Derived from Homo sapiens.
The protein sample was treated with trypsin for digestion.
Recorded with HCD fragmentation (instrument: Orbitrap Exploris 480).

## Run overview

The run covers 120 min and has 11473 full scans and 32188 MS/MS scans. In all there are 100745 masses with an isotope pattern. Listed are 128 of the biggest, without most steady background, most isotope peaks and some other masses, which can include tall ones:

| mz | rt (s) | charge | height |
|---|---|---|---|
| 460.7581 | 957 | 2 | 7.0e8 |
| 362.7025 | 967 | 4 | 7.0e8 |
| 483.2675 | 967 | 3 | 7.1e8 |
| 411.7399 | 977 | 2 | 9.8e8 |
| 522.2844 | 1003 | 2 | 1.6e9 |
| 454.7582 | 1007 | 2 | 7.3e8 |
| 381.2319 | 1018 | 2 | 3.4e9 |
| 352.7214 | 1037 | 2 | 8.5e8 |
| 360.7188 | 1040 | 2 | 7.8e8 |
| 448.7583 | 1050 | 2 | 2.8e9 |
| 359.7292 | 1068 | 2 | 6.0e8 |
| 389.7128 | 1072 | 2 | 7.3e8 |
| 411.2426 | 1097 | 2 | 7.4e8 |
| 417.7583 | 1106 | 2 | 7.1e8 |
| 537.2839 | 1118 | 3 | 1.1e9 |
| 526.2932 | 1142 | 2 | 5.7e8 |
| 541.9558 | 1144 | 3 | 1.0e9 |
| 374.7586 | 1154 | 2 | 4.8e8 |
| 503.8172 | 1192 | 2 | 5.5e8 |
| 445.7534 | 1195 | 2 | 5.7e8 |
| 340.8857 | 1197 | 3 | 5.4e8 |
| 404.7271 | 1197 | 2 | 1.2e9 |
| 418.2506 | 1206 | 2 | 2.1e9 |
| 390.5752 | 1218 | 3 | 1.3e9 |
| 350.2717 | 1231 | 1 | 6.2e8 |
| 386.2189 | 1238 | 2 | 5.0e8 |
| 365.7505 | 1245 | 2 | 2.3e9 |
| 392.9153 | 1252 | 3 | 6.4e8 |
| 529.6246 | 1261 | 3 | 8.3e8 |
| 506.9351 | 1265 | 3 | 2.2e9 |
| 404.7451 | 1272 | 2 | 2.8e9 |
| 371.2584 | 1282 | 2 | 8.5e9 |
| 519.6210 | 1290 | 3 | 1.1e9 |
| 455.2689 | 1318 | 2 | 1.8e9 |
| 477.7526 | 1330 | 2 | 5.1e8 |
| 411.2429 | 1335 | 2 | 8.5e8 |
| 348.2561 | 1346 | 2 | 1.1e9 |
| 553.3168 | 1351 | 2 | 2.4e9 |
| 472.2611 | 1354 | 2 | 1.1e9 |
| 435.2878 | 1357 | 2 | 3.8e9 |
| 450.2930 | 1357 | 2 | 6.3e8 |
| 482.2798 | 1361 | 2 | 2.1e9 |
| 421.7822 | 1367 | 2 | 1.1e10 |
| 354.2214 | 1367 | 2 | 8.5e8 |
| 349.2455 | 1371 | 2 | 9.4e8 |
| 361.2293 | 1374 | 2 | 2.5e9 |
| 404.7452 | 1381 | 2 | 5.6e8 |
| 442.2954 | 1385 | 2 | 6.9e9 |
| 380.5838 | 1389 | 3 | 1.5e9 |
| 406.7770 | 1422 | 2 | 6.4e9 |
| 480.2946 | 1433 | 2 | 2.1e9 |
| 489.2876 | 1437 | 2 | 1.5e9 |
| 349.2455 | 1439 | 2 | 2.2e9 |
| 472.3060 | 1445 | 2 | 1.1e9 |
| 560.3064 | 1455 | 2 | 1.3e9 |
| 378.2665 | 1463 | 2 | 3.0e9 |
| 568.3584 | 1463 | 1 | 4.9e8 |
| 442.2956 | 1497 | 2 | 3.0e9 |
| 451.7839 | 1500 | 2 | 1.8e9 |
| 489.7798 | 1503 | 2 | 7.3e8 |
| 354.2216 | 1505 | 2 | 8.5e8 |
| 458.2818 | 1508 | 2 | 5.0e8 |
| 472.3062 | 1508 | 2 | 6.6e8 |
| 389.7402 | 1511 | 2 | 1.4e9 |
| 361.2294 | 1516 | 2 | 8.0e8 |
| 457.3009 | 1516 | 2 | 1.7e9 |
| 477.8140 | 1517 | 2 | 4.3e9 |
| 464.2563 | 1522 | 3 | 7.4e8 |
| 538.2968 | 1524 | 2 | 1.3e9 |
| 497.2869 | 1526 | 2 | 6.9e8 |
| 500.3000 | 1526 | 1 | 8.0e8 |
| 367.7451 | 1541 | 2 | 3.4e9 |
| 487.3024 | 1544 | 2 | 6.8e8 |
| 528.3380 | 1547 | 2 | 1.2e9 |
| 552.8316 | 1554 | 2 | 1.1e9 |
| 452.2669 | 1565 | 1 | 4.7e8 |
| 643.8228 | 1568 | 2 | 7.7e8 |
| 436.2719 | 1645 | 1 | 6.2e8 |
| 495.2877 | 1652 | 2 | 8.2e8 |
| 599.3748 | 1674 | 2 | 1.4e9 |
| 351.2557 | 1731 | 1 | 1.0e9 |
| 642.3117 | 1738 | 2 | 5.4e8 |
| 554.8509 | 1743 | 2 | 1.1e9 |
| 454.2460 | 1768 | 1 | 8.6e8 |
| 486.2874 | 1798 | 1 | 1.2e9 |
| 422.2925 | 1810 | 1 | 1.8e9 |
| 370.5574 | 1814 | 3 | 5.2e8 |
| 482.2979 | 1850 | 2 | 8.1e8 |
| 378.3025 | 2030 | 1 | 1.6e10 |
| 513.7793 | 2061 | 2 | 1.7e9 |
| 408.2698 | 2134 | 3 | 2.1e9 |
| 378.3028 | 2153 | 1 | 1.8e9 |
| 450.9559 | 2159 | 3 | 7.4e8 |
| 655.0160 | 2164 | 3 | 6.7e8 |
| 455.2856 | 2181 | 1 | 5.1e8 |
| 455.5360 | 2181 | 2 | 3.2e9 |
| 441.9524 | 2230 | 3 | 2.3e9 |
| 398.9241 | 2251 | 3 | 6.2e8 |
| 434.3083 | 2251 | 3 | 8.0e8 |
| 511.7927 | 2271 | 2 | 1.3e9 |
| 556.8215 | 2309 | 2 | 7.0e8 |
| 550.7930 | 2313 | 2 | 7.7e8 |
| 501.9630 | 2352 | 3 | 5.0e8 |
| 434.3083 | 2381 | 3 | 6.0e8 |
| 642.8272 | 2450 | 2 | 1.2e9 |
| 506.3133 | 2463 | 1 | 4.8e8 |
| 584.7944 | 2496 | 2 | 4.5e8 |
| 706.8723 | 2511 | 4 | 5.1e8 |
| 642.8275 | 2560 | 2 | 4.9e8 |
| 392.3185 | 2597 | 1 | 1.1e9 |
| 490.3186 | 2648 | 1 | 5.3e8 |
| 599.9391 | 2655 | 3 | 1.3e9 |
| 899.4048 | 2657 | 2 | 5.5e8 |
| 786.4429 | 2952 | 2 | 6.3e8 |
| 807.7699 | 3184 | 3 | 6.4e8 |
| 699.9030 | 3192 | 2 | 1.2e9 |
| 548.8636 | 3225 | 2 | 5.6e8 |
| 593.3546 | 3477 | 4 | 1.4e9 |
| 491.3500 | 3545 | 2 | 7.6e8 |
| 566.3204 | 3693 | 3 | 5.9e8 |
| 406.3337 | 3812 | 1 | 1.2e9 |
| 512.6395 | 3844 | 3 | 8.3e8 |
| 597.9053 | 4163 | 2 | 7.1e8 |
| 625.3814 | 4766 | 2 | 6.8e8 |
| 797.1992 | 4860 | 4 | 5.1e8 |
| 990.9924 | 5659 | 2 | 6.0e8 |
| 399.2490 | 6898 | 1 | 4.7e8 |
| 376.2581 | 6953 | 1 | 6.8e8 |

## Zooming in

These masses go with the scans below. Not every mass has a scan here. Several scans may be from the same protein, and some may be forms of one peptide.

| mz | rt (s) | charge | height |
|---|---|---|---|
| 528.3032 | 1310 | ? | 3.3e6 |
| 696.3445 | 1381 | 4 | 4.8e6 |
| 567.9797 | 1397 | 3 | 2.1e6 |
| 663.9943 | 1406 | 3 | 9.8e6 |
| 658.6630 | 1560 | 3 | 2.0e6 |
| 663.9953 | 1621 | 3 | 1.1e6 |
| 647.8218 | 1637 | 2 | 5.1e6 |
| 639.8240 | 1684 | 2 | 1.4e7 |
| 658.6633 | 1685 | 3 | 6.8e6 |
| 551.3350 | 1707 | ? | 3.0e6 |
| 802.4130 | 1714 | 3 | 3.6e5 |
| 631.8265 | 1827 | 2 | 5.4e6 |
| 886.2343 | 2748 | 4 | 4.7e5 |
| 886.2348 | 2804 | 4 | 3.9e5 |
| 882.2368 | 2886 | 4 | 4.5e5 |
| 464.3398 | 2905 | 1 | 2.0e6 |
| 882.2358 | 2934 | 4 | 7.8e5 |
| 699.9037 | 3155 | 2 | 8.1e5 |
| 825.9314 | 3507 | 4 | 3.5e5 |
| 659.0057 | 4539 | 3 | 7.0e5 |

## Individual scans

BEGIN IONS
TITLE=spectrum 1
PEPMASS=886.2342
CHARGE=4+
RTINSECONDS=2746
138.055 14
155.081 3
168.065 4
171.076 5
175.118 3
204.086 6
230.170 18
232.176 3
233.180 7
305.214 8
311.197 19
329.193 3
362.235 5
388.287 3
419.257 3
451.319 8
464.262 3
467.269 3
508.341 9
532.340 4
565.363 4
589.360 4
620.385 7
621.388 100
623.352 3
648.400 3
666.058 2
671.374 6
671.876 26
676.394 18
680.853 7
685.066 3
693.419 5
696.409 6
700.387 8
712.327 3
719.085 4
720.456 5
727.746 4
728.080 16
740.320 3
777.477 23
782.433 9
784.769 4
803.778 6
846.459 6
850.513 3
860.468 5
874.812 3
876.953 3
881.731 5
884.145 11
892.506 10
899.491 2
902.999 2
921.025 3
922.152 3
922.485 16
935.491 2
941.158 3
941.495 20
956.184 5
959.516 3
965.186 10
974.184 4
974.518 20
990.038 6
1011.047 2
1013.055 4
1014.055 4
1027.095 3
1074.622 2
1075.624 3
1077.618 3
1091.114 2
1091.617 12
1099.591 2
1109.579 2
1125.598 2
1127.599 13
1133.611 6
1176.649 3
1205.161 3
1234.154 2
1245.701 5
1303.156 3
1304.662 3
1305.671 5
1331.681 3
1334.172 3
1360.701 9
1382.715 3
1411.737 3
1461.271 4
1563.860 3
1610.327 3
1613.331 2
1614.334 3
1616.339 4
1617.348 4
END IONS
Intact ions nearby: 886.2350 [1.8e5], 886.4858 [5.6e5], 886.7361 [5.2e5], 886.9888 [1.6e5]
Matched peaks: 451.319 [y1 +K[+304.2071]], 508.341 [y2 +G], 621.388 [y3 +P[+15.9949]], 311.197 [y3^2], 720.456 [y4 +V], 777.477 [y5 +G], 892.506 [y6 +D], 1133.611 [y9 +P[+15.9949]GA], 1360.701 [y12 +P[+15.9949]GG], 680.853 [y12^2], 990.038 [y15^2 +K[+304.2071]GE], 899.491 [y19^3], 956.184 [y21^3 +P[+15.9949]G], 362.235 [b1 +[+304.2071]-G], 419.257 [b2 +G], 532.340 [b3 +L], 589.360 [b4 +G], 676.394 [b5 +S], 846.459 [b7 +P[+15.9949]G], 959.516 [b8 +P[+15.9949]], 696.409 [b9^2 +K[+304.2071]], 1563.860 [b11 +GD], 782.433 [b11^2], 666.058 [b12^3 +K[+304.2071]], 1027.095 [b13^2 +G], 685.066 [b13^3], 1091.617 [b14^2 +E], 728.080 [b14^3], 1176.649 [b16^2 +P[+15.9949]G], 784.769 [b16^3], 1205.161 [b17^2 +G], 803.778 [b17^3], 860.468 [b19^3 +P[+15.9949]G], 884.145 [b20^3 +A], 922.485 [b21^3 +D], 1411.737 [b22^2 +G], 941.495 [b22^3], 1461.271 [b23^2 +V], 974.518 [b23^3], 648.400 [a5], 881.731 [prec-H2O^4], 171.076 [internal P[+15.9949]G], 305.214 [tag ion]
Rank 1: [+304.2071]-GGLGSP[+15.9949]GP[+15.9949]K[+304.2071]GDK[+304.2071]GEP[+15.9949]GGP[+15.9949]GADGVP[+15.9949]GK[+304.2071] (75%)
From: Collagen alpha-1(III) chain (COL3A1, P02461), if the peptide is right

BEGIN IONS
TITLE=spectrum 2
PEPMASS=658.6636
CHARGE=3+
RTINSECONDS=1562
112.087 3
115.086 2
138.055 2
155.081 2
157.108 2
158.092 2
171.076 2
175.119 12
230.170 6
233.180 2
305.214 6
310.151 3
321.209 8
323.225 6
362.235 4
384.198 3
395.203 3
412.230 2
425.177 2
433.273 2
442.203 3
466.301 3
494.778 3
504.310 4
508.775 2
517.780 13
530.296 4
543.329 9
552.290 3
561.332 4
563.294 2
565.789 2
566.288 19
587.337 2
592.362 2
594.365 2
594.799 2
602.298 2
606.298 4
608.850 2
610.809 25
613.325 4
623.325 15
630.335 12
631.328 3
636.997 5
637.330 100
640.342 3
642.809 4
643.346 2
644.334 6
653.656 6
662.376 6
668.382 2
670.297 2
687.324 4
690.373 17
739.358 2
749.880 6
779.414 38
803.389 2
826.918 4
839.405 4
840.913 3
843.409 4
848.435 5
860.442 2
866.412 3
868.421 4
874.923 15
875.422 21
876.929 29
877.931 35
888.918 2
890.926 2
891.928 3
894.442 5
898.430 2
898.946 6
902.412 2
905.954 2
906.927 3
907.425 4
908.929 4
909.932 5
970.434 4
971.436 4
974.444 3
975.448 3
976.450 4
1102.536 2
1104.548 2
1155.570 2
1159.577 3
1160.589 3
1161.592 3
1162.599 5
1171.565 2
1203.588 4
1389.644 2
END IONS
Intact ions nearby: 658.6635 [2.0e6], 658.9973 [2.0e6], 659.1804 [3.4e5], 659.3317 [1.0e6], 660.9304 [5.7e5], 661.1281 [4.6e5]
Matched peaks: 175.119 [y1 +R], 687.324 [y7], 843.409 [y9 +GV], 1171.565 [y12 +GRD], 642.809 [y13^2 +P[+15.9949]], 362.235 [b1 +[+304.2071]-G], 433.273 [b2 +A], 504.310 [b3 +A], 561.332 [b4 +G], 690.373 [b5 +E], 860.442 [b7 +P[+15.9949]G], 508.775 [b8^2 +R], 566.288 [b9^2 +D], 594.799 [b10^2 +G], 644.334 [b11^2 +V], 749.880 [b14^2 +PGG], 157.108 [y1-H2O], 158.092 [y1-NH3], 670.297 [y7-NH3], 891.928 [b17-NH3^2], 662.376 [a5], 112.087 [immonium R-NH3], 305.214 [tag ion]
Rank 1: [+304.2071]-GAAGEP[+15.9949]GRDGVPGGP[+15.9949]GMR (40%) / [+304.2071]-GAAGEP[+15.9949]GRDGVPGGPGM[+15.9949]R (30%)
From: Collagen alpha-1(III) chain (COL3A1, P02461), if the peptide is right

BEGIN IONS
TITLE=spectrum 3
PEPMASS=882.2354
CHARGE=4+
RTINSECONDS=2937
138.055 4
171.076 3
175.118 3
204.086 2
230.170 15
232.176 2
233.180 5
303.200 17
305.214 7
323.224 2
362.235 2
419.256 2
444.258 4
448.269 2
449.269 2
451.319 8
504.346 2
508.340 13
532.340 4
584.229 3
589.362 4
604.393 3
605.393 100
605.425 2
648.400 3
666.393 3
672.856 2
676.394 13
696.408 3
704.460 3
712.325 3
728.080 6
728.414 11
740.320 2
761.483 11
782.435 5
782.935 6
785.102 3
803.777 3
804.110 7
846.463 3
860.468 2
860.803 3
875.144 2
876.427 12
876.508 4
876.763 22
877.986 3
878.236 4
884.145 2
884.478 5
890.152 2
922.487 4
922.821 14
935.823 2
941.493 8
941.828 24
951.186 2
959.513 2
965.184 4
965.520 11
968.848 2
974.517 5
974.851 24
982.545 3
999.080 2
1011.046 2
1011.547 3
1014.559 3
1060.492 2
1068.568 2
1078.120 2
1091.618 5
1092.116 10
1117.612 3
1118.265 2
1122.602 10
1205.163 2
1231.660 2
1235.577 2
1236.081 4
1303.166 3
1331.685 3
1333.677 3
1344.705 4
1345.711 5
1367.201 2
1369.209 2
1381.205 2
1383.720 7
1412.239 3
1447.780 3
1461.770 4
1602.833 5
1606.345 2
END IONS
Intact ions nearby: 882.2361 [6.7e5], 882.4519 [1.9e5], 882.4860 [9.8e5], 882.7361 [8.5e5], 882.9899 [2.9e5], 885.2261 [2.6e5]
Matched peaks: 451.319 [y1 +K[+304.2071]], 508.340 [y2 +G], 605.393 [y3 +P], 303.200 [y3^2], 704.460 [y4 +V], 761.483 [y5 +G], 876.508 [y6 +D], 1117.612 [y9 +P[+15.9949]GA], 1231.660 [y11 +GG], 1344.705 [y12 +P[+15.9949]], 672.856 [y12^2], 362.235 [b1 +[+304.2071]-G], 419.256 [b2 +G], 532.340 [b3 +L], 589.362 [b4 +G], 676.394 [b5 +S], 846.463 [b7 +P[+15.9949]G], 959.513 [b8 +P[+15.9949]], 696.408 [b9^2 +K[+304.2071]], 782.435 [b11^2 +GD], 1091.618 [b14^2 +K[+304.2071]GE], 728.080 [b14^3], 1205.163 [b17^2 +P[+15.9949]GG], 803.777 [b17^3], 860.468 [b19^3 +P[+15.9949]G], 884.145 [b20^3 +A], 922.487 [b21^3 +D], 941.493 [b22^3 +G], 974.517 [b23^3 +V], 504.346 [a3], 648.400 [a5], 877.986 [prec-NH3^4], 171.076 [internal P[+15.9949]G], 305.214 [tag ion], 728.414 [b14^3 isotope], 782.935 [b11^2 isotope], 804.110 [b17^3 isotope], 860.803 [b19^3 isotope], 878.236 [prec-NH3^4 isotope], 884.478 [b20^3 isotope], 941.828 [b22^3 isotope], 1092.116 [b14^2 isotope], 1345.711 [y12 isotope]
Rank 1: [+304.2071]-GGLGSP[+15.9949]GP[+15.9949]K[+304.2071]GDK[+304.2071]GEP[+15.9949]GGP[+15.9949]GADGVPGK[+304.2071] (75%)
From: Collagen alpha-1(III) chain (COL3A1, P02461), if the peptide is right

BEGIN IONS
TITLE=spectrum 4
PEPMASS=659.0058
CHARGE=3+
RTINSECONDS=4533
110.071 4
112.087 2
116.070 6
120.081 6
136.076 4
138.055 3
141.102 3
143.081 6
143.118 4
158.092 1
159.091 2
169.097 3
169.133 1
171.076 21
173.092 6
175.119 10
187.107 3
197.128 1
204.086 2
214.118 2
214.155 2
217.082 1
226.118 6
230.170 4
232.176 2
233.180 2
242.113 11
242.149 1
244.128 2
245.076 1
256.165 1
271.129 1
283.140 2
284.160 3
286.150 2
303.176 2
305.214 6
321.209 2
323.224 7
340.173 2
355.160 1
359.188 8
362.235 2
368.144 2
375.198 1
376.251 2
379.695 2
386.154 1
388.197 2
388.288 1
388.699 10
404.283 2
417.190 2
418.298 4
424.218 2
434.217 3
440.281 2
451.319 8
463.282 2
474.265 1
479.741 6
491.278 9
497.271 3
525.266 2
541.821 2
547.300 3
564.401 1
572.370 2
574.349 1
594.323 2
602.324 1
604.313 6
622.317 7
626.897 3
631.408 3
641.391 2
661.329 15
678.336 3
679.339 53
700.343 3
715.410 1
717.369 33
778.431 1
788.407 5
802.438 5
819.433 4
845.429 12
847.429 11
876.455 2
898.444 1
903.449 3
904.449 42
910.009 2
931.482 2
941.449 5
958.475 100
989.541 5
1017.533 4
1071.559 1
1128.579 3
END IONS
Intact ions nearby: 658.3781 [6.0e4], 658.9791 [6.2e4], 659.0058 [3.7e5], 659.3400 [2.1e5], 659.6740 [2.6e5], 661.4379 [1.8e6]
Matched peaks: 175.119 [y1 +R], 303.176 [y3 +GA], 434.217 [y4 +M], 547.300 [y5 +L], 717.369 [y7 +P[+15.9949]G], 359.188 [y7^2], 788.407 [y8 +A], 845.429 [y9 +G], 958.475 [y10 +P[+15.9949]], 479.741 [y10^2], 1071.559 [y11 +I], 1128.579 [y12 +G], 362.235 [b1 +[+304.2071]-G], 491.278 [b2 +E], 622.317 [b3 +M], 679.339 [b4 +G], 847.429 [b6 +PA], 904.449 [b7 +G], 1017.533 [b8 +I], 158.092 [y1-NH3], 286.150 [y3-NH3], 417.190 [y4-NH3], 700.343 [y7-NH3], 941.449 [y10-NH3], 661.329 [b4-H2O], 463.282 [a2], 594.323 [a3], 819.433 [a6], 876.455 [a7], 989.541 [a8], 141.102 [internal PA-CO], 143.081 [internal P[+15.9949]G-CO], 169.097 [internal PA], 171.076 [internal P[+15.9949]G], 226.118 [internal GPA], 242.113 [internal P[+15.9949]GA], 242.149 [internal AGI], 283.140 [internal GPAG], 284.160 [internal GIP[+15.9949]], 355.160 [internal P[+15.9949]GAP[+15.9949]], 525.266 [internal P[+15.9949]GAP[+15.9949]GL], 112.087 [immonium R-NH3], 305.214 [tag ion]
Rank 1: [+304.2071]-GEMGPAGIP[+15.9949]GAP[+15.9949]GLMGAR (75%)
From: Collagen alpha-1(III) chain (COL3A1, P02461), if the peptide is right

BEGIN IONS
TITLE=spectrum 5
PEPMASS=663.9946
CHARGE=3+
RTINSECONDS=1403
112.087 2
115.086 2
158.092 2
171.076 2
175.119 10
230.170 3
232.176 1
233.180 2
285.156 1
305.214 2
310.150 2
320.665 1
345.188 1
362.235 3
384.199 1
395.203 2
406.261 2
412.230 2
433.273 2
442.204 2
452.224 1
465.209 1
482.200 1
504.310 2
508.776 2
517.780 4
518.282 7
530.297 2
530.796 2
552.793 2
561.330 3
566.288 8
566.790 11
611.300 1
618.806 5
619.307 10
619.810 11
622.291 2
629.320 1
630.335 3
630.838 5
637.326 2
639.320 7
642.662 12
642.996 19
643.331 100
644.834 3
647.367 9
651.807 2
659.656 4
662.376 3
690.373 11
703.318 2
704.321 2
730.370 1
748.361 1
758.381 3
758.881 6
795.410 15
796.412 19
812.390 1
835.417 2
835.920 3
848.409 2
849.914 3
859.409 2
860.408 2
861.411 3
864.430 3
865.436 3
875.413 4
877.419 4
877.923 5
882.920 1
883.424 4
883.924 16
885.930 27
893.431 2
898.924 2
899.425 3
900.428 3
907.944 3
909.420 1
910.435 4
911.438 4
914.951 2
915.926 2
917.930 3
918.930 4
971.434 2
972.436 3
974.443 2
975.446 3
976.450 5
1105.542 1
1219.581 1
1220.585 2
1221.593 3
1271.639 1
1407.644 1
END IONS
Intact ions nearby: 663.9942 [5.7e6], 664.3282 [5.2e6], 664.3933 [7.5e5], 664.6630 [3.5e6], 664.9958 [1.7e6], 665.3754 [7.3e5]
Matched peaks: 175.119 [y1 +R], 703.318 [y7], 859.409 [y9 +GV], 974.443 [y10 +D], 362.235 [b1 +[+304.2071]-G], 433.273 [b2 +A], 504.310 [b3 +A], 561.330 [b4 +G], 690.373 [b5 +E], 508.776 [b8^2 +P[+15.9949]GR], 566.288 [b9^2 +D], 158.092 [y1-NH3], 899.425 [b17-H2O^2], 662.376 [a5], 112.087 [immonium R-NH3], 305.214 [tag ion], 566.790 [b9^2 isotope]
Rank 1: [+304.2071]-GAAGEP[+15.9949]GRDGVP[+15.9949]GGP[+15.9949]GMR (30%) / [+304.2071]-GAAGEP[+15.9949]GRDGVP[+15.9949]GGPGM[+15.9949]R (5%) / [+304.2071]-GAAGEP[+15.9949]GRDGVPGGP[+15.9949]GM[+15.9949]R (5%)
From: Collagen alpha-1(III) chain (COL3A1, P02461), if the peptide is right

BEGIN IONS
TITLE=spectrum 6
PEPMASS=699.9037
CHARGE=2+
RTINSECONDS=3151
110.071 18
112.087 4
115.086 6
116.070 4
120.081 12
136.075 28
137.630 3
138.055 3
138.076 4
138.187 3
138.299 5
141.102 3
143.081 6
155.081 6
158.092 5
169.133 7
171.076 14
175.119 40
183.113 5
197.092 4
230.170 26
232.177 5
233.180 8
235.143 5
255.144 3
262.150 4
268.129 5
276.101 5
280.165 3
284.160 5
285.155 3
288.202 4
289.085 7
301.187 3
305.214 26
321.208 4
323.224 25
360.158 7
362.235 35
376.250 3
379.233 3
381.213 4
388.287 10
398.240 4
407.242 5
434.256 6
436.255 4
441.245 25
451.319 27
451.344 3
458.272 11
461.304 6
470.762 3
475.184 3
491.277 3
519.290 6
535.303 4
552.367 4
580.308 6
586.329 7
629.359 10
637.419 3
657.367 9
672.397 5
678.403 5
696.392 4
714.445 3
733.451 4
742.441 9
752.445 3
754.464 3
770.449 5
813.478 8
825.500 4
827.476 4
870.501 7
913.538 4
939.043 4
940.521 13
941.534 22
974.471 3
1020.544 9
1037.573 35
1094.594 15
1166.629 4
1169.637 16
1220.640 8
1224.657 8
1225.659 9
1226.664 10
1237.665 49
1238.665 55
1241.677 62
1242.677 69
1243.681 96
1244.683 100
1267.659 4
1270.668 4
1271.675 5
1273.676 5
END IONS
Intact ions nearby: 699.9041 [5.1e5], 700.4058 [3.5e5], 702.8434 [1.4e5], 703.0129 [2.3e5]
Matched peaks: 175.119 [y1 +R], 288.202 [y2 +L], 458.272 [y4 +P[+15.9949]G], 586.329 [y6 +GA], 657.367 [y7 +A], 770.449 [y8 +L], 827.476 [y9 +G], 940.521 [y10 +P[+15.9949]], 470.762 [y10^2], 1037.573 [y11 +P], 519.290 [y11^2], 362.235 [b1 +[+304.2071]-G], 629.359 [b4 +PP[+15.9949]G], 742.441 [b5 +L], 813.478 [b6 +A], 870.501 [b7 +G], 941.534 [b8 +A], 158.092 [y1-NH3], 441.245 [y4-NH3], 285.155 [y6-NH3^2], 1020.544 [y11-NH3], 714.445 [a5], 913.538 [a8], 268.129 [internal PP[+15.9949]G], 284.160 [internal P[+15.9949]GL], 381.213 [internal PP[+15.9949]GL], 112.087 [immonium R-NH3], 305.214 [tag ion]
Rank 1: [+304.2071]-GPP[+15.9949]GLAGAP[+15.9949]GLR (75%)
From: Collagen alpha-1(III) chain (COL3A1, P02461), if the peptide is right

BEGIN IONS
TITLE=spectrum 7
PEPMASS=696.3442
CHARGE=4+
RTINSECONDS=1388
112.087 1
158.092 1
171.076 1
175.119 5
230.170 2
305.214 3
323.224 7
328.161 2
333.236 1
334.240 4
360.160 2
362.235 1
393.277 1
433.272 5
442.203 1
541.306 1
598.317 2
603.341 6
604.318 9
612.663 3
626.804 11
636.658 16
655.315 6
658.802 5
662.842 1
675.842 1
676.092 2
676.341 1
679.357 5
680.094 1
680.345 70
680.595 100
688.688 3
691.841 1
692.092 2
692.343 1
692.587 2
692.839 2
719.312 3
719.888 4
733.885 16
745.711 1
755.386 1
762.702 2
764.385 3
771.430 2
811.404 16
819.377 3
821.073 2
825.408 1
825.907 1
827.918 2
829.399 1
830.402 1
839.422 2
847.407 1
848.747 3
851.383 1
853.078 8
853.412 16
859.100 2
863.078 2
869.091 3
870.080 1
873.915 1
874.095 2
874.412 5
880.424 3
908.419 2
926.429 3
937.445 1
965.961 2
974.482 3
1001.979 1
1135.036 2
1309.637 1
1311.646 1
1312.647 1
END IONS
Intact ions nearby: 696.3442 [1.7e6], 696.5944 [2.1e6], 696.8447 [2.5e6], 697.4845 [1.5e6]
Matched peaks: 175.119 [y1 +R], 719.312 [y7], 360.160 [y7^2], 658.802 [y13^2], 851.383 [y18^2], 362.235 [b1 +[+304.2071]-G], 433.272 [b2 +A], 603.341 [b4 +P[+15.9949]G], 771.430 [b6 +PA], 541.306 [b9^2 +GPR], 733.885 [b14^2], 598.317 [b17^3 +P[+15.9949]GR], 636.658 [b18^3 +D], 688.688 [b20^3 +GV], 764.385 [b23^3 +P[+15.9949]GG], 821.073 [b25^3 +P[+15.9949]G], 870.080 [b26^3 +M[+15.9949]], 158.092 [y1-NH3], 655.315 [y7-CH4SO], 328.161 [y7-CH4SO^2], 811.404 [y9-CH4SO], 926.429 [y10-CH4SO], 626.804 [y13-CH4SO^2], 819.377 [y18-CH4SO^2], 974.482 [b19-NH3^2], 334.240 [a1], 680.345 [prec-CH4SO^4], 691.841 [prec-H2O^4], 692.092 [prec-NH3^4], 442.203 [internal P[+15.9949]GRD], 112.087 [immonium R-NH3], 305.214 [tag ion], 680.595 [prec-CH4SO^4 isotope], 692.343 [prec-NH3^4 isotope]
Rank 1: [+304.2071]-GAP[+15.9949]GPAGPRGAAGEP[+15.9949]GRDGVP[+15.9949]GGP[+15.9949]GM[+15.9949]R (40%)
From: Collagen alpha-1(III) chain (COL3A1, P02461), if the peptide is right

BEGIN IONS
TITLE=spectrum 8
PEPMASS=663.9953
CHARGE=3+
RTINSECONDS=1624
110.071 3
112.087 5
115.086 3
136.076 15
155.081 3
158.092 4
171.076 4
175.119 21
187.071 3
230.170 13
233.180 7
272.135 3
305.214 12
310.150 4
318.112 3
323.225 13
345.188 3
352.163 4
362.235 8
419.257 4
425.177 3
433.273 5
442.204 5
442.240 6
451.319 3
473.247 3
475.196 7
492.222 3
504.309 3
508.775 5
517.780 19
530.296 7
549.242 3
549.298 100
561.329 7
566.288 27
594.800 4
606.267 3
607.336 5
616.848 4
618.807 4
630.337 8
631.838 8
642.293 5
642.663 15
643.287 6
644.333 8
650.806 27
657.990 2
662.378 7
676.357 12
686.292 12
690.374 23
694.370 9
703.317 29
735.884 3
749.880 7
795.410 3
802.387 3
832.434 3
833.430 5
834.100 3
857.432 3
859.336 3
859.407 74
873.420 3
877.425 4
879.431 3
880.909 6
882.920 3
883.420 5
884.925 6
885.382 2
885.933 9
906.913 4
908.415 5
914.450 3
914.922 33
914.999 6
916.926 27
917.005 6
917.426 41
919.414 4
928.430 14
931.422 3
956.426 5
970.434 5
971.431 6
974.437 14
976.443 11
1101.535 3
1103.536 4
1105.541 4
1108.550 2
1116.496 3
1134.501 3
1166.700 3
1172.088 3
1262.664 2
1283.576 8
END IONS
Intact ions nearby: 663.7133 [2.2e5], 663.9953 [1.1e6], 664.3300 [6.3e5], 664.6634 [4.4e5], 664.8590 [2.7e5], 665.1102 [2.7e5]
Matched peaks: 175.119 [y1 +R], 492.222 [y4 +P[+15.9949]GM[+15.9949]], 549.242 [y5 +G], 606.267 [y6 +G], 703.317 [y7 +P], 352.163 [y7^2], 802.387 [y8 +V], 859.407 [y9 +G], 974.437 [y10 +D], 650.806 [y13^2 +P[+15.9949]GR], 362.235 [b1 +[+304.2071]-G], 433.273 [b2 +A], 504.309 [b3 +A], 561.329 [b4 +G], 690.374 [b5 +E], 508.775 [b8^2 +P[+15.9949]GR], 566.288 [b9^2 +D], 594.800 [b10^2 +G], 644.333 [b11^2 +V], 749.880 [b14^2 +PGG], 158.092 [y1-NH3], 475.196 [y4-NH3], 686.292 [y7-NH3], 795.410 [y9-CH4SO], 956.426 [y10-H2O], 1283.576 [y13-NH3], 618.807 [y13-CH4SO^2], 642.293 [y13-NH3^2], 662.378 [a5], 642.663 [prec-CH4SO^3], 657.990 [prec-H2O^3], 318.112 [internal P[+15.9949]GM[+15.9949]], 442.204 [internal P[+15.9949]GRD], 112.087 [immonium R-NH3], 305.214 [tag ion]
Rank 1: [+304.2071]-GAAGEP[+15.9949]GRDGVPGGP[+15.9949]GM[+15.9949]R (70%)
From: Collagen alpha-1(III) chain (COL3A1, P02461), if the peptide is right

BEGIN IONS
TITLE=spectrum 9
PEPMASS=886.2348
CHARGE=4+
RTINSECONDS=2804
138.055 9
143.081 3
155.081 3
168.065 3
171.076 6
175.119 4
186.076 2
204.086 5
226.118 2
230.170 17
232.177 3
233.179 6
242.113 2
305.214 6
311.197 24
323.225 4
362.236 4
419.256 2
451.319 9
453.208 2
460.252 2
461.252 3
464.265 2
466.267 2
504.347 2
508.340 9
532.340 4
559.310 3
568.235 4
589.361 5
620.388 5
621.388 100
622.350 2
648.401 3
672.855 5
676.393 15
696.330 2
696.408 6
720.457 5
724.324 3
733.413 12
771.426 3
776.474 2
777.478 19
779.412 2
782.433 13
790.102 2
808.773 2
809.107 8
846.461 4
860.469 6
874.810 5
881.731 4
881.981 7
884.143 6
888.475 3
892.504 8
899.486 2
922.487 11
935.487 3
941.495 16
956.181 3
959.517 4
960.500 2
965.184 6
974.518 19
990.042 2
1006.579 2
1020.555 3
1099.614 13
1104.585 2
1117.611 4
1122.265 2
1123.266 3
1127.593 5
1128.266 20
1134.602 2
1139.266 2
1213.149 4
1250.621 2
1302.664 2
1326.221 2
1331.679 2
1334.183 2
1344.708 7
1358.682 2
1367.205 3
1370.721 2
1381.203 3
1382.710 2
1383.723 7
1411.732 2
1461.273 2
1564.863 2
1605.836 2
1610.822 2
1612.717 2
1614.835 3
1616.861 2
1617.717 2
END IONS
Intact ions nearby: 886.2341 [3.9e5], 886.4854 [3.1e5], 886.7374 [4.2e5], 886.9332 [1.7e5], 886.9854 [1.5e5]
Matched peaks: 451.319 [y1 +K[+304.2071]], 508.340 [y2 +G], 621.388 [y3 +P[+15.9949]], 311.197 [y3^2], 720.457 [y4 +V], 777.478 [y5 +G], 892.504 [y6 +D], 1020.555 [y8 +GA], 990.042 [y15^2], 899.486 [y19^3], 956.181 [y21^3 +P[+15.9949]G], 362.236 [b1 +[+304.2071]-G], 419.256 [b2 +G], 532.340 [b3 +L], 589.361 [b4 +G], 676.393 [b5 +S], 846.461 [b7 +P[+15.9949]G], 959.517 [b8 +P[+15.9949]], 696.408 [b9^2 +K[+304.2071]], 782.433 [b11^2 +GD], 860.469 [b19^3], 884.143 [b20^3 +A], 922.487 [b21^3 +D], 1411.732 [b22^2 +G], 941.495 [b22^3], 1461.273 [b23^2 +V], 974.518 [b23^3], 771.426 [b6-H2O], 504.347 [a3], 648.401 [a5], 881.731 [prec-H2O^4], 881.981 [prec-NH3^4], 143.081 [internal P[+15.9949]G-CO], 171.076 [internal P[+15.9949]G], 242.113 [internal P[+15.9949]GA], 888.475 [internal P[+15.9949]GP[+15.9949]K[+304.2071]GD], 305.214 [tag ion]
Rank 1: [+304.2071]-GGLGSP[+15.9949]GP[+15.9949]K[+304.2071]GDK[+304.2071]GEP[+15.9949]GGP[+15.9949]GADGVP[+15.9949]GK[+304.2071] (75%)
From: Collagen alpha-1(III) chain (COL3A1, P02461), if the peptide is right

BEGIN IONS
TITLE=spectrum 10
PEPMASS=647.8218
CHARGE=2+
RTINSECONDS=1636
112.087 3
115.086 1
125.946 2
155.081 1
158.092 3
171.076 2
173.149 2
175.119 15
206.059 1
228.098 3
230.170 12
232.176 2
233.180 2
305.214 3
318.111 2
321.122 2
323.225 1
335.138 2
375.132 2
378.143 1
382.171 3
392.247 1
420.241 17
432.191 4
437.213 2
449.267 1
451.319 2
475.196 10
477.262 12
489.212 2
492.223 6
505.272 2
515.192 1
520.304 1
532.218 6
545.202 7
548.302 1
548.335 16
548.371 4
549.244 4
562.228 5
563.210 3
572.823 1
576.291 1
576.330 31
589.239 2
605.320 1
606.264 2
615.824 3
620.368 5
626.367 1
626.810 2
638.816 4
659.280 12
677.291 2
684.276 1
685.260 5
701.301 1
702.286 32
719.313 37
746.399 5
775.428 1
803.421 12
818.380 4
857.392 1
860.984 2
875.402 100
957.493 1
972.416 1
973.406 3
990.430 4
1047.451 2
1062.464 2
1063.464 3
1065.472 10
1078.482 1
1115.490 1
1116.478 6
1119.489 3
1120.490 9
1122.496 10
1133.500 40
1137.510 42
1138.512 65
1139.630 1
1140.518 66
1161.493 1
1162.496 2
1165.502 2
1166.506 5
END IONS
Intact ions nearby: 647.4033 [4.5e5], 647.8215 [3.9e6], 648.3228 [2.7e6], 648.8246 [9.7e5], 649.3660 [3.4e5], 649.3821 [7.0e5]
Matched peaks: 175.119 [y1 +R], 492.223 [y4 +P[+15.9949]GM[+15.9949]], 549.244 [y5 +G], 606.264 [y6 +G], 719.313 [y7 +P[+15.9949]], 818.380 [y8 +V], 875.402 [y9 +G], 420.241 [b1 +[+304.2071]-D], 477.262 [b2 +G], 576.330 [b3 +V], 746.399 [b5 +P[+15.9949]G], 803.421 [b6 +G], 158.092 [y1-NH3], 475.196 [y4-NH3], 532.218 [y5-NH3], 589.239 [y6-NH3], 702.286 [y7-NH3], 392.247 [a1], 449.267 [a2], 548.335 [a3], 775.428 [a6], 615.824 [prec-CH4SO^2], 638.816 [prec-H2O^2], 171.076 [internal P[+15.9949]G], 228.098 [internal P[+15.9949]GG], 318.111 [internal P[+15.9949]GM[+15.9949]], 375.132 [internal GP[+15.9949]GM[+15.9949]], 545.202 [internal P[+15.9949]GGP[+15.9949]GM[+15.9949]], 112.087 [immonium R-NH3], 305.214 [tag ion]
Rank 1: [+304.2071]-DGVP[+15.9949]GGP[+15.9949]GM[+15.9949]R (75%)
From: Collagen alpha-1(III) chain (COL3A1, P02461), if the peptide is right

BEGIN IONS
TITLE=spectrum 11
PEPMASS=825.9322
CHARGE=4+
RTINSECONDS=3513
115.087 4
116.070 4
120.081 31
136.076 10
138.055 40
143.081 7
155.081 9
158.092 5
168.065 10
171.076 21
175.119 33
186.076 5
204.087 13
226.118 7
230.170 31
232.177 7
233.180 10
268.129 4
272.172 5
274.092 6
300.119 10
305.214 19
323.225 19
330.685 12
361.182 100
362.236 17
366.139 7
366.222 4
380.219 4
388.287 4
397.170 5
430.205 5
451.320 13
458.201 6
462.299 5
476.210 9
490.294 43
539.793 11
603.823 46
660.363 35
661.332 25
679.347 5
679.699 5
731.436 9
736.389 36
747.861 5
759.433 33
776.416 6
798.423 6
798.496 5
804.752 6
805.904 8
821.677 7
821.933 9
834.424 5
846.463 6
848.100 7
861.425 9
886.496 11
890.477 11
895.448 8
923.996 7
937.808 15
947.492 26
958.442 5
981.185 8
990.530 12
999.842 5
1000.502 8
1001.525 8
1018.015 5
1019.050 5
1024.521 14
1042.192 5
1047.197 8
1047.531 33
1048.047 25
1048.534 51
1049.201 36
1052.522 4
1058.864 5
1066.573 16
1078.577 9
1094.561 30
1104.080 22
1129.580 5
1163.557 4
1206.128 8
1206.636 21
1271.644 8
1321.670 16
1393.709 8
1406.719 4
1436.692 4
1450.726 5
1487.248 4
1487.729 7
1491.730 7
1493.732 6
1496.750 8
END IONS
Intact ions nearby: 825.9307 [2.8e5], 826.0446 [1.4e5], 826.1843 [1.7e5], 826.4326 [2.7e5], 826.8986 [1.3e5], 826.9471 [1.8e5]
Matched peaks: 175.119 [y1 +R], 361.182 [y3 +GE], 1491.730 [y12], 1019.050 [y14^2 +P[+15.9949]K[+304.2071]], 679.699 [y14^3], 1104.080 [y16^2 +P[+15.9949]G], 736.389 [y16^3], 1206.128 [y18^2 +GF], 1271.644 [y19^2 +M], 848.100 [y19^3], 937.808 [y22^3 +P[+15.9949]GV], 362.236 [b1 +[+304.2071]-G], 490.294 [b2 +Q], 660.363 [b4 +P[+15.9949]G], 759.433 [b5 +V], 890.477 [b6 +M], 947.492 [b7 +G], 1094.561 [b8 +F], 1048.534 [b15^2], 999.842 [b22^3], 158.092 [y1-NH3], 458.201 [y4-NH3], 462.299 [a2], 731.436 [a5], 821.677 [prec-NH3^4], 143.081 [internal P[+15.9949]G-CO], 171.076 [internal P[+15.9949]G], 120.081 [immonium F], 305.214 [tag ion], 821.933 [prec-NH3^4 isotope], 1206.636 [y18^2 isotope]
Rank 1: [+304.2071]-GQP[+15.9949]GVMGFP[+15.9949]GP[+15.9949]K[+304.2071]GNDGAP[+15.9949]GK[+304.2071]NGER (75%)
From: Collagen alpha-1(III) chain (COL3A1, P02461), if the peptide is right

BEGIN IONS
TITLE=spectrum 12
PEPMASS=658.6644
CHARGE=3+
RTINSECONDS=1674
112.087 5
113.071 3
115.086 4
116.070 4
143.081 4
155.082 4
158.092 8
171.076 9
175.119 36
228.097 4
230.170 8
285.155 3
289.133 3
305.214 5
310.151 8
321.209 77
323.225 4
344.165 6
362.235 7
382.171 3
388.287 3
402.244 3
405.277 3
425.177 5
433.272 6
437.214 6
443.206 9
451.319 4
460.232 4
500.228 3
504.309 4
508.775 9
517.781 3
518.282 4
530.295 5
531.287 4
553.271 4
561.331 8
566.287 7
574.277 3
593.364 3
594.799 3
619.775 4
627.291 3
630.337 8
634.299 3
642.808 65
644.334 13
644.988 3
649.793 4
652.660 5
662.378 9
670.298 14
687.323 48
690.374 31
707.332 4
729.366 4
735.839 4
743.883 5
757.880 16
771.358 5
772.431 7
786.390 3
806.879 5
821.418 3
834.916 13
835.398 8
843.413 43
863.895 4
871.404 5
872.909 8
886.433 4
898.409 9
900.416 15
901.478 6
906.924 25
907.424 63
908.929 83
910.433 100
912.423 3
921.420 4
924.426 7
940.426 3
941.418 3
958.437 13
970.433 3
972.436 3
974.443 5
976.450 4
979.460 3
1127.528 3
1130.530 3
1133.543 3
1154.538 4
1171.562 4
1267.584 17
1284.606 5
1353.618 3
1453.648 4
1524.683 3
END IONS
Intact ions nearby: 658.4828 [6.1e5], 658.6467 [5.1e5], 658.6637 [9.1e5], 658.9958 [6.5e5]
Matched peaks: 175.119 [y1 +R], 460.232 [y4 +PGM], 574.277 [y6 +GG], 687.323 [y7 +P[+15.9949]], 344.165 [y7^2], 786.390 [y8 +V], 843.413 [y9 +G], 958.437 [y10 +D], 1171.562 [y12 +GR], 1284.606 [y13 +P[+15.9949]], 642.808 [y13^2], 707.332 [y14^2 +E], 735.839 [y15^2 +G], 771.358 [y16^2 +A], 806.879 [y17^2 +A], 362.235 [b1 +[+304.2071]-G], 433.272 [b2 +A], 504.309 [b3 +A], 561.331 [b4 +G], 690.374 [b5 +E], 508.775 [b8^2 +P[+15.9949]GR], 566.287 [b9^2 +D], 594.799 [b10^2 +G], 644.334 [b11^2 +V], 729.366 [b13^2 +P[+15.9949]G], 757.880 [b14^2 +G], 834.916 [b16^2 +PG], 158.092 [y1-NH3], 289.133 [y2-NH3], 443.206 [y4-NH3], 500.228 [y5-NH3], 670.298 [y7-NH3], 940.426 [y10-H2O], 941.418 [y10-NH3], 1154.538 [y12-NH3], 1267.584 [y13-NH3], 634.299 [y13-NH3^2], 1453.648 [y15-NH3], 1524.683 [y16-NH3], 405.277 [a2], 662.378 [a5], 652.660 [prec-H2O^3], 115.086 [internal AA-CO], 143.081 [internal AA], 155.082 [internal GP], 171.076 [internal P[+15.9949]G], 228.097 [internal P[+15.9949]GG], 382.171 [internal P[+15.9949]GGPG], 112.087 [immonium R-NH3], 305.214 [tag ion]
Rank 1: [+304.2071]-GAAGEP[+15.9949]GRDGVP[+15.9949]GGPGMR (75%)
From: Collagen alpha-1(III) chain (COL3A1, P02461), if the peptide is right

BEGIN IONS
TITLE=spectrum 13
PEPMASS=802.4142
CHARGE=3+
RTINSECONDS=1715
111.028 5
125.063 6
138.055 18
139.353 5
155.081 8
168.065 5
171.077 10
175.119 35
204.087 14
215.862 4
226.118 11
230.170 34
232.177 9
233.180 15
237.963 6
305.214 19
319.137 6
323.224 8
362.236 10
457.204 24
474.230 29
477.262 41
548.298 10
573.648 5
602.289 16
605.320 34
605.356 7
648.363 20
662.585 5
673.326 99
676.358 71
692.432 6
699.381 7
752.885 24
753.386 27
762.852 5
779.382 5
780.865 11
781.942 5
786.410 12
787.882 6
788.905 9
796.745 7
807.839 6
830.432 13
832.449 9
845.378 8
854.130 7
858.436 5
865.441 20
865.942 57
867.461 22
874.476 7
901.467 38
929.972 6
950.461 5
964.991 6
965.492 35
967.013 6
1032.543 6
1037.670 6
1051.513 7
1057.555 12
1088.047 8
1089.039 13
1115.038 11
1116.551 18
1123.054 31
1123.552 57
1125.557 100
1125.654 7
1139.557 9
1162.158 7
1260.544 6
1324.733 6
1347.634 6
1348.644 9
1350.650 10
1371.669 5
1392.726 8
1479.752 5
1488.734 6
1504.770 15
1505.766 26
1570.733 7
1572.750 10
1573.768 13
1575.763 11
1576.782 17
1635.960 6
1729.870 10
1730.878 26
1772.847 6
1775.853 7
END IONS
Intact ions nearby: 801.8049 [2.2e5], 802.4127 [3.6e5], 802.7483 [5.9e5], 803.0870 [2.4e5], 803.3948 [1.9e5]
Matched peaks: 175.119 [y1 +R], 474.230 [y4 +P[+15.9949]GE], 602.289 [y6 +GA], 673.326 [y7 +A], 845.378 [y9 +GD], 1504.770 [y13], 752.885 [y13^2], 1729.870 [y16 +PGA], 865.441 [y16^2], 964.991 [y19^2 +AGA], 362.236 [b1 +[+304.2071]-G], 477.262 [b2 +D], 548.298 [b3 +A], 605.320 [b4 +G], 676.358 [b5 +A], 830.432 [b7 +PG], 901.467 [b8 +A], 457.204 [y4-NH3], 648.363 [a5], 796.745 [prec-NH3^3], 226.118 [internal GAP], 605.356 [internal K[+304.2071]GD], 832.449 [internal P[+15.9949]GGK[+304.2071]GD], 305.214 [tag ion], 753.386 [y13^2 isotope], 1505.766 [y13 isotope]
Rank 1: [+304.2071]-GDAGAPGAP[+15.9949]GGK[+304.2071]GDAGAP[+15.9949]GER (70%)
From: Collagen alpha-1(III) chain (COL3A1, P02461), if the peptide is right

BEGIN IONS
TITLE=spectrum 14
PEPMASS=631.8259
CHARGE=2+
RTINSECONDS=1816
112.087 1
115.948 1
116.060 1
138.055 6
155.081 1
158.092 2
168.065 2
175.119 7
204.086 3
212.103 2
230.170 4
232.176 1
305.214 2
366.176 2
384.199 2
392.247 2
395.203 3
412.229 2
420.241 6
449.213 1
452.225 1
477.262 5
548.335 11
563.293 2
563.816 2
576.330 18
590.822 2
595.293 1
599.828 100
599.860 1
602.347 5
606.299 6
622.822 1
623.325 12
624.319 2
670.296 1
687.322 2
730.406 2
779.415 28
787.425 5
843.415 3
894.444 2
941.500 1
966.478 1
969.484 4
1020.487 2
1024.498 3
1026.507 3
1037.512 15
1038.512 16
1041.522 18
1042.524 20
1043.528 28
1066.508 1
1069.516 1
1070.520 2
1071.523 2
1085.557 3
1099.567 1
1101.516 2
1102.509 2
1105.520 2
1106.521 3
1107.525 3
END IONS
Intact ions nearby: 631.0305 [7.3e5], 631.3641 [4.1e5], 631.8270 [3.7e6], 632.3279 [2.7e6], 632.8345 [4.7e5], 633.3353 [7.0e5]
Matched peaks: 175.119 [y1 +R], 687.322 [y7], 843.415 [y9 +GV], 420.241 [b1 +[+304.2071]-D], 477.262 [b2 +G], 576.330 [b3 +V], 730.406 [b5 +PG], 787.425 [b6 +G], 941.500 [b8 +PG], 158.092 [y1-NH3], 412.229 [y4-CH4SO], 623.325 [y7-CH4SO], 670.296 [y7-NH3], 779.415 [y9-CH4SO], 1070.520 [b9-H2O], 392.247 [a1], 548.335 [a3], 599.828 [prec-CH4SO^2], 622.822 [prec-H2O^2], 212.103 [internal PGG], 366.176 [internal PGGPG], 112.087 [immonium R-NH3], 305.214 [tag ion]
Rank 1: [+304.2071]-DGVPGGPGM[+15.9949]R (99%)
From: Collagen alpha-1(III) chain (COL3A1, P02461)

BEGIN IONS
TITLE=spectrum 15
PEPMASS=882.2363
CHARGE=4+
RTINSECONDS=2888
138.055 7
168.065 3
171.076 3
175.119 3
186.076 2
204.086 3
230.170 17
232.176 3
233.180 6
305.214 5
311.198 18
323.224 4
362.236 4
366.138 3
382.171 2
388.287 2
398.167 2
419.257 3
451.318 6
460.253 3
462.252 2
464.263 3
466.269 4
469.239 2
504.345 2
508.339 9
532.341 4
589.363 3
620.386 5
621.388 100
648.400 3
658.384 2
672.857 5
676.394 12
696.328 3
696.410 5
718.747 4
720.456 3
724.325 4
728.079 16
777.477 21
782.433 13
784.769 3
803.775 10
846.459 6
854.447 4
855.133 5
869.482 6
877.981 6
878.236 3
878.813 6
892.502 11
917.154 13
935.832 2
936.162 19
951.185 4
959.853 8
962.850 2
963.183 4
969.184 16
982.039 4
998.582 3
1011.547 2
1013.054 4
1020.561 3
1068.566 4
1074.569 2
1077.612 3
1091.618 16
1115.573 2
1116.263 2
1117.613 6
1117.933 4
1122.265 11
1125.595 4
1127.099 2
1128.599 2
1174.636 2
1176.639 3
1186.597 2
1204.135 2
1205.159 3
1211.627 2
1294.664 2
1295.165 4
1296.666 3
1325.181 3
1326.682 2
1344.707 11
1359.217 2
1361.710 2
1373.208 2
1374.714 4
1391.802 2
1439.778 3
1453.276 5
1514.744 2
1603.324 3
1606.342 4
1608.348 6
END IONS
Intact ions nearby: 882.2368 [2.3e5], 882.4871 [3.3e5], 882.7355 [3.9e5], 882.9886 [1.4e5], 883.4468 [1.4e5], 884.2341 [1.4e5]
Matched peaks: 451.318 [y1 +K[+304.2071]], 508.339 [y2 +G], 621.388 [y3 +P[+15.9949]], 311.198 [y3^2], 720.456 [y4 +V], 777.477 [y5 +G], 892.502 [y6 +D], 1020.561 [y8 +GA], 1117.613 [y9 +P], 1174.636 [y10 +G], 1344.707 [y12 +P[+15.9949]G], 672.857 [y12^2], 982.039 [y15^2 +K[+304.2071]GE], 362.236 [b1 +[+304.2071]-G], 419.257 [b2 +G], 532.341 [b3 +L], 589.363 [b4 +G], 676.394 [b5 +S], 846.459 [b7 +P[+15.9949]G], 1391.802 [b9 +P[+15.9949]K[+304.2071]], 696.410 [b9^2], 782.433 [b11^2 +GD], 998.582 [b12^2 +K[+304.2071]], 1091.618 [b14^2 +GE], 728.079 [b14^3], 1176.639 [b16^2 +P[+15.9949]G], 784.769 [b16^3], 1205.159 [b17^2 +G], 803.775 [b17^3], 855.133 [b19^3 +PG], 878.813 [b20^3 +A], 917.154 [b21^3 +D], 936.162 [b22^3 +G], 1453.276 [b23^2 +V], 969.184 [b23^3], 1326.682 [y12-H2O], 658.384 [b5-H2O], 504.345 [a3], 648.400 [a5], 877.981 [prec-NH3^4], 171.076 [internal P[+15.9949]G], 382.171 [internal P[+15.9949]GGPG], 398.167 [internal PGADG], 305.214 [tag ion], 878.236 [prec-NH3^4 isotope]
Rank 1: [+304.2071]-GGLGSP[+15.9949]GP[+15.9949]K[+304.2071]GDK[+304.2071]GEP[+15.9949]GGPGADGVP[+15.9949]GK[+304.2071] (75%)
From: Collagen alpha-1(III) chain (COL3A1, P02461), if the peptide is right

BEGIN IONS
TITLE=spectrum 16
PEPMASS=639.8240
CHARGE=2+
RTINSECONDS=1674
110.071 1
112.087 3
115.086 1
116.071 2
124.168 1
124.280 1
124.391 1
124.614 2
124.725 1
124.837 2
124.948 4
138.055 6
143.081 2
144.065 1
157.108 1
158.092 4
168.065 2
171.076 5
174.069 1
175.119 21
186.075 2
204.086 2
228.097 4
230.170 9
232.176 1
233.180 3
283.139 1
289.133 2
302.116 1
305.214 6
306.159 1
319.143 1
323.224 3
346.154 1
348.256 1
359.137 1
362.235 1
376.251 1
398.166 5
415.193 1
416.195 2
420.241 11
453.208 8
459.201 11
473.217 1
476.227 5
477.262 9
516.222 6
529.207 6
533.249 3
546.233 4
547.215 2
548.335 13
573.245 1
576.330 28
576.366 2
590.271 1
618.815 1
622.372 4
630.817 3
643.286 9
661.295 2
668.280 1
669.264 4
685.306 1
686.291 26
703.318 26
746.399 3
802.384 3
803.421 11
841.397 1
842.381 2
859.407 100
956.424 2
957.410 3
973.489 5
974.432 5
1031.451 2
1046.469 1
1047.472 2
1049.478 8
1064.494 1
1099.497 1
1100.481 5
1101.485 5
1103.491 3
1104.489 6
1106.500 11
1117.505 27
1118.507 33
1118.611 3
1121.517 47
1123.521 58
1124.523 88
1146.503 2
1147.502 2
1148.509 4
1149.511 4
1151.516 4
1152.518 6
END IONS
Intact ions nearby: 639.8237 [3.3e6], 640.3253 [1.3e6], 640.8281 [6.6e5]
Against scan 14, this peptide measures about 16.00 Da heavier. The peaks in common include that scan's b1, b2, b3 and y1. Moved by the same mass: that scan's b5 to 746.399, b6 to 803.421, y7 to 703.318, y9 to 859.407.
Matched peaks: 175.119 [y1 +R], 306.159 [y2 +M], 476.227 [y4 +P[+15.9949]G], 533.249 [y5 +G], 590.271 [y6 +G], 703.318 [y7 +P[+15.9949]], 802.384 [y8 +V], 859.407 [y9 +G], 420.241 [b1 +[+304.2071]-D], 477.262 [b2 +G], 576.330 [b3 +V], 746.399 [b5 +P[+15.9949]G], 803.421 [b6 +G], 973.489 [b8 +P[+15.9949]G], 157.108 [y1-H2O], 158.092 [y1-NH3], 289.133 [y2-NH3], 346.154 [y3-NH3], 459.201 [y4-NH3], 516.222 [y5-NH3], 573.245 [y6-NH3], 686.291 [y7-NH3], 842.381 [y9-NH3], 548.335 [a3], 630.817 [prec-H2O^2], 228.097 [internal P[+15.9949]GG], 302.116 [internal P[+15.9949]GM], 359.137 [internal GP[+15.9949]GM], 398.166 [internal P[+15.9949]GGP[+15.9949]G], 529.207 [internal P[+15.9949]GGP[+15.9949]GM], 112.087 [immonium R-NH3], 305.214 [tag ion]
Rank 1: [+304.2071]-DGVP[+15.9949]GGP[+15.9949]GMR (75%)
From: Collagen alpha-1(III) chain (COL3A1, P02461), if the peptide is right

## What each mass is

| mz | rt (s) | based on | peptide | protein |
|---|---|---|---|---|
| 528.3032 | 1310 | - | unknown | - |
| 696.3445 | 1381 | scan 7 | [+304.2071]-GAP[+15.9949]GPAGPRGAAGEP[+15.9949]GRDGVP[+15.9949]GGP[+15.9949]GM[+15.9949]R (only a guess) | COL3A1, if the peptide is right |
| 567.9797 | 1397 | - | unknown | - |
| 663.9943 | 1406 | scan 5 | [+304.2071]-GAAGEP[+15.9949]GRDGVP[+15.9949]GGP[+15.9949]GMR (only a guess) | COL3A1, if the peptide is right |
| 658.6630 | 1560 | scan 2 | [+304.2071]-GAAGEP[+15.9949]GRDGVPGGP[+15.9949]GMR (only a guess) | COL3A1, if the peptide is right |
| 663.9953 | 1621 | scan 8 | [+304.2071]-GAAGEP[+15.9949]GRDGVPGGP[+15.9949]GM[+15.9949]R (uncertain) | COL3A1, if the peptide is right |
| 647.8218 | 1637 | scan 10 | [+304.2071]-DGVP[+15.9949]GGP[+15.9949]GM[+15.9949]R (uncertain) | COL3A1, if the peptide is right |
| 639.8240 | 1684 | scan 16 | [+304.2071]-DGVP[+15.9949]GGP[+15.9949]GMR (uncertain) | COL3A1, if the peptide is right |
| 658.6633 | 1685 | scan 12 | [+304.2071]-GAAGEP[+15.9949]GRDGVP[+15.9949]GGPGMR (uncertain) | COL3A1, if the peptide is right |
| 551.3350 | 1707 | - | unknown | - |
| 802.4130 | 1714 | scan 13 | [+304.2071]-GDAGAPGAP[+15.9949]GGK[+304.2071]GDAGAP[+15.9949]GER (uncertain) | COL3A1, if the peptide is right |
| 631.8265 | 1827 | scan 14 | [+304.2071]-DGVPGGPGM[+15.9949]R | COL3A1 |
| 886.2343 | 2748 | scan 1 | [+304.2071]-GGLGSP[+15.9949]GP[+15.9949]K[+304.2071]GDK[+304.2071]GEP[+15.9949]GGP[+15.9949]GADGVP[+15.9949]GK[+304.2071] (uncertain) | COL3A1, if the peptide is right |
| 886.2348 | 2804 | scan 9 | [+304.2071]-GGLGSP[+15.9949]GP[+15.9949]K[+304.2071]GDK[+304.2071]GEP[+15.9949]GGP[+15.9949]GADGVP[+15.9949]GK[+304.2071] (uncertain) | COL3A1, if the peptide is right |
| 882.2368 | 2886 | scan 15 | [+304.2071]-GGLGSP[+15.9949]GP[+15.9949]K[+304.2071]GDK[+304.2071]GEP[+15.9949]GGPGADGVP[+15.9949]GK[+304.2071] (uncertain) | COL3A1, if the peptide is right |
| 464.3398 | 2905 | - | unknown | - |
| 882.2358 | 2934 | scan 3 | [+304.2071]-GGLGSP[+15.9949]GP[+15.9949]K[+304.2071]GDK[+304.2071]GEP[+15.9949]GGP[+15.9949]GADGVPGK[+304.2071] (uncertain) | COL3A1, if the peptide is right |
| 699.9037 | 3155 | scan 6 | [+304.2071]-GPP[+15.9949]GLAGAP[+15.9949]GLR (uncertain) | COL3A1, if the peptide is right |
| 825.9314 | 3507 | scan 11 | [+304.2071]-GQP[+15.9949]GVMGFP[+15.9949]GP[+15.9949]K[+304.2071]GNDGAP[+15.9949]GK[+304.2071]NGER (uncertain) | COL3A1, if the peptide is right |
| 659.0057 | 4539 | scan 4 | [+304.2071]-GEMGPAGIP[+15.9949]GAP[+15.9949]GLMGAR (uncertain) | COL3A1, if the peptide is right |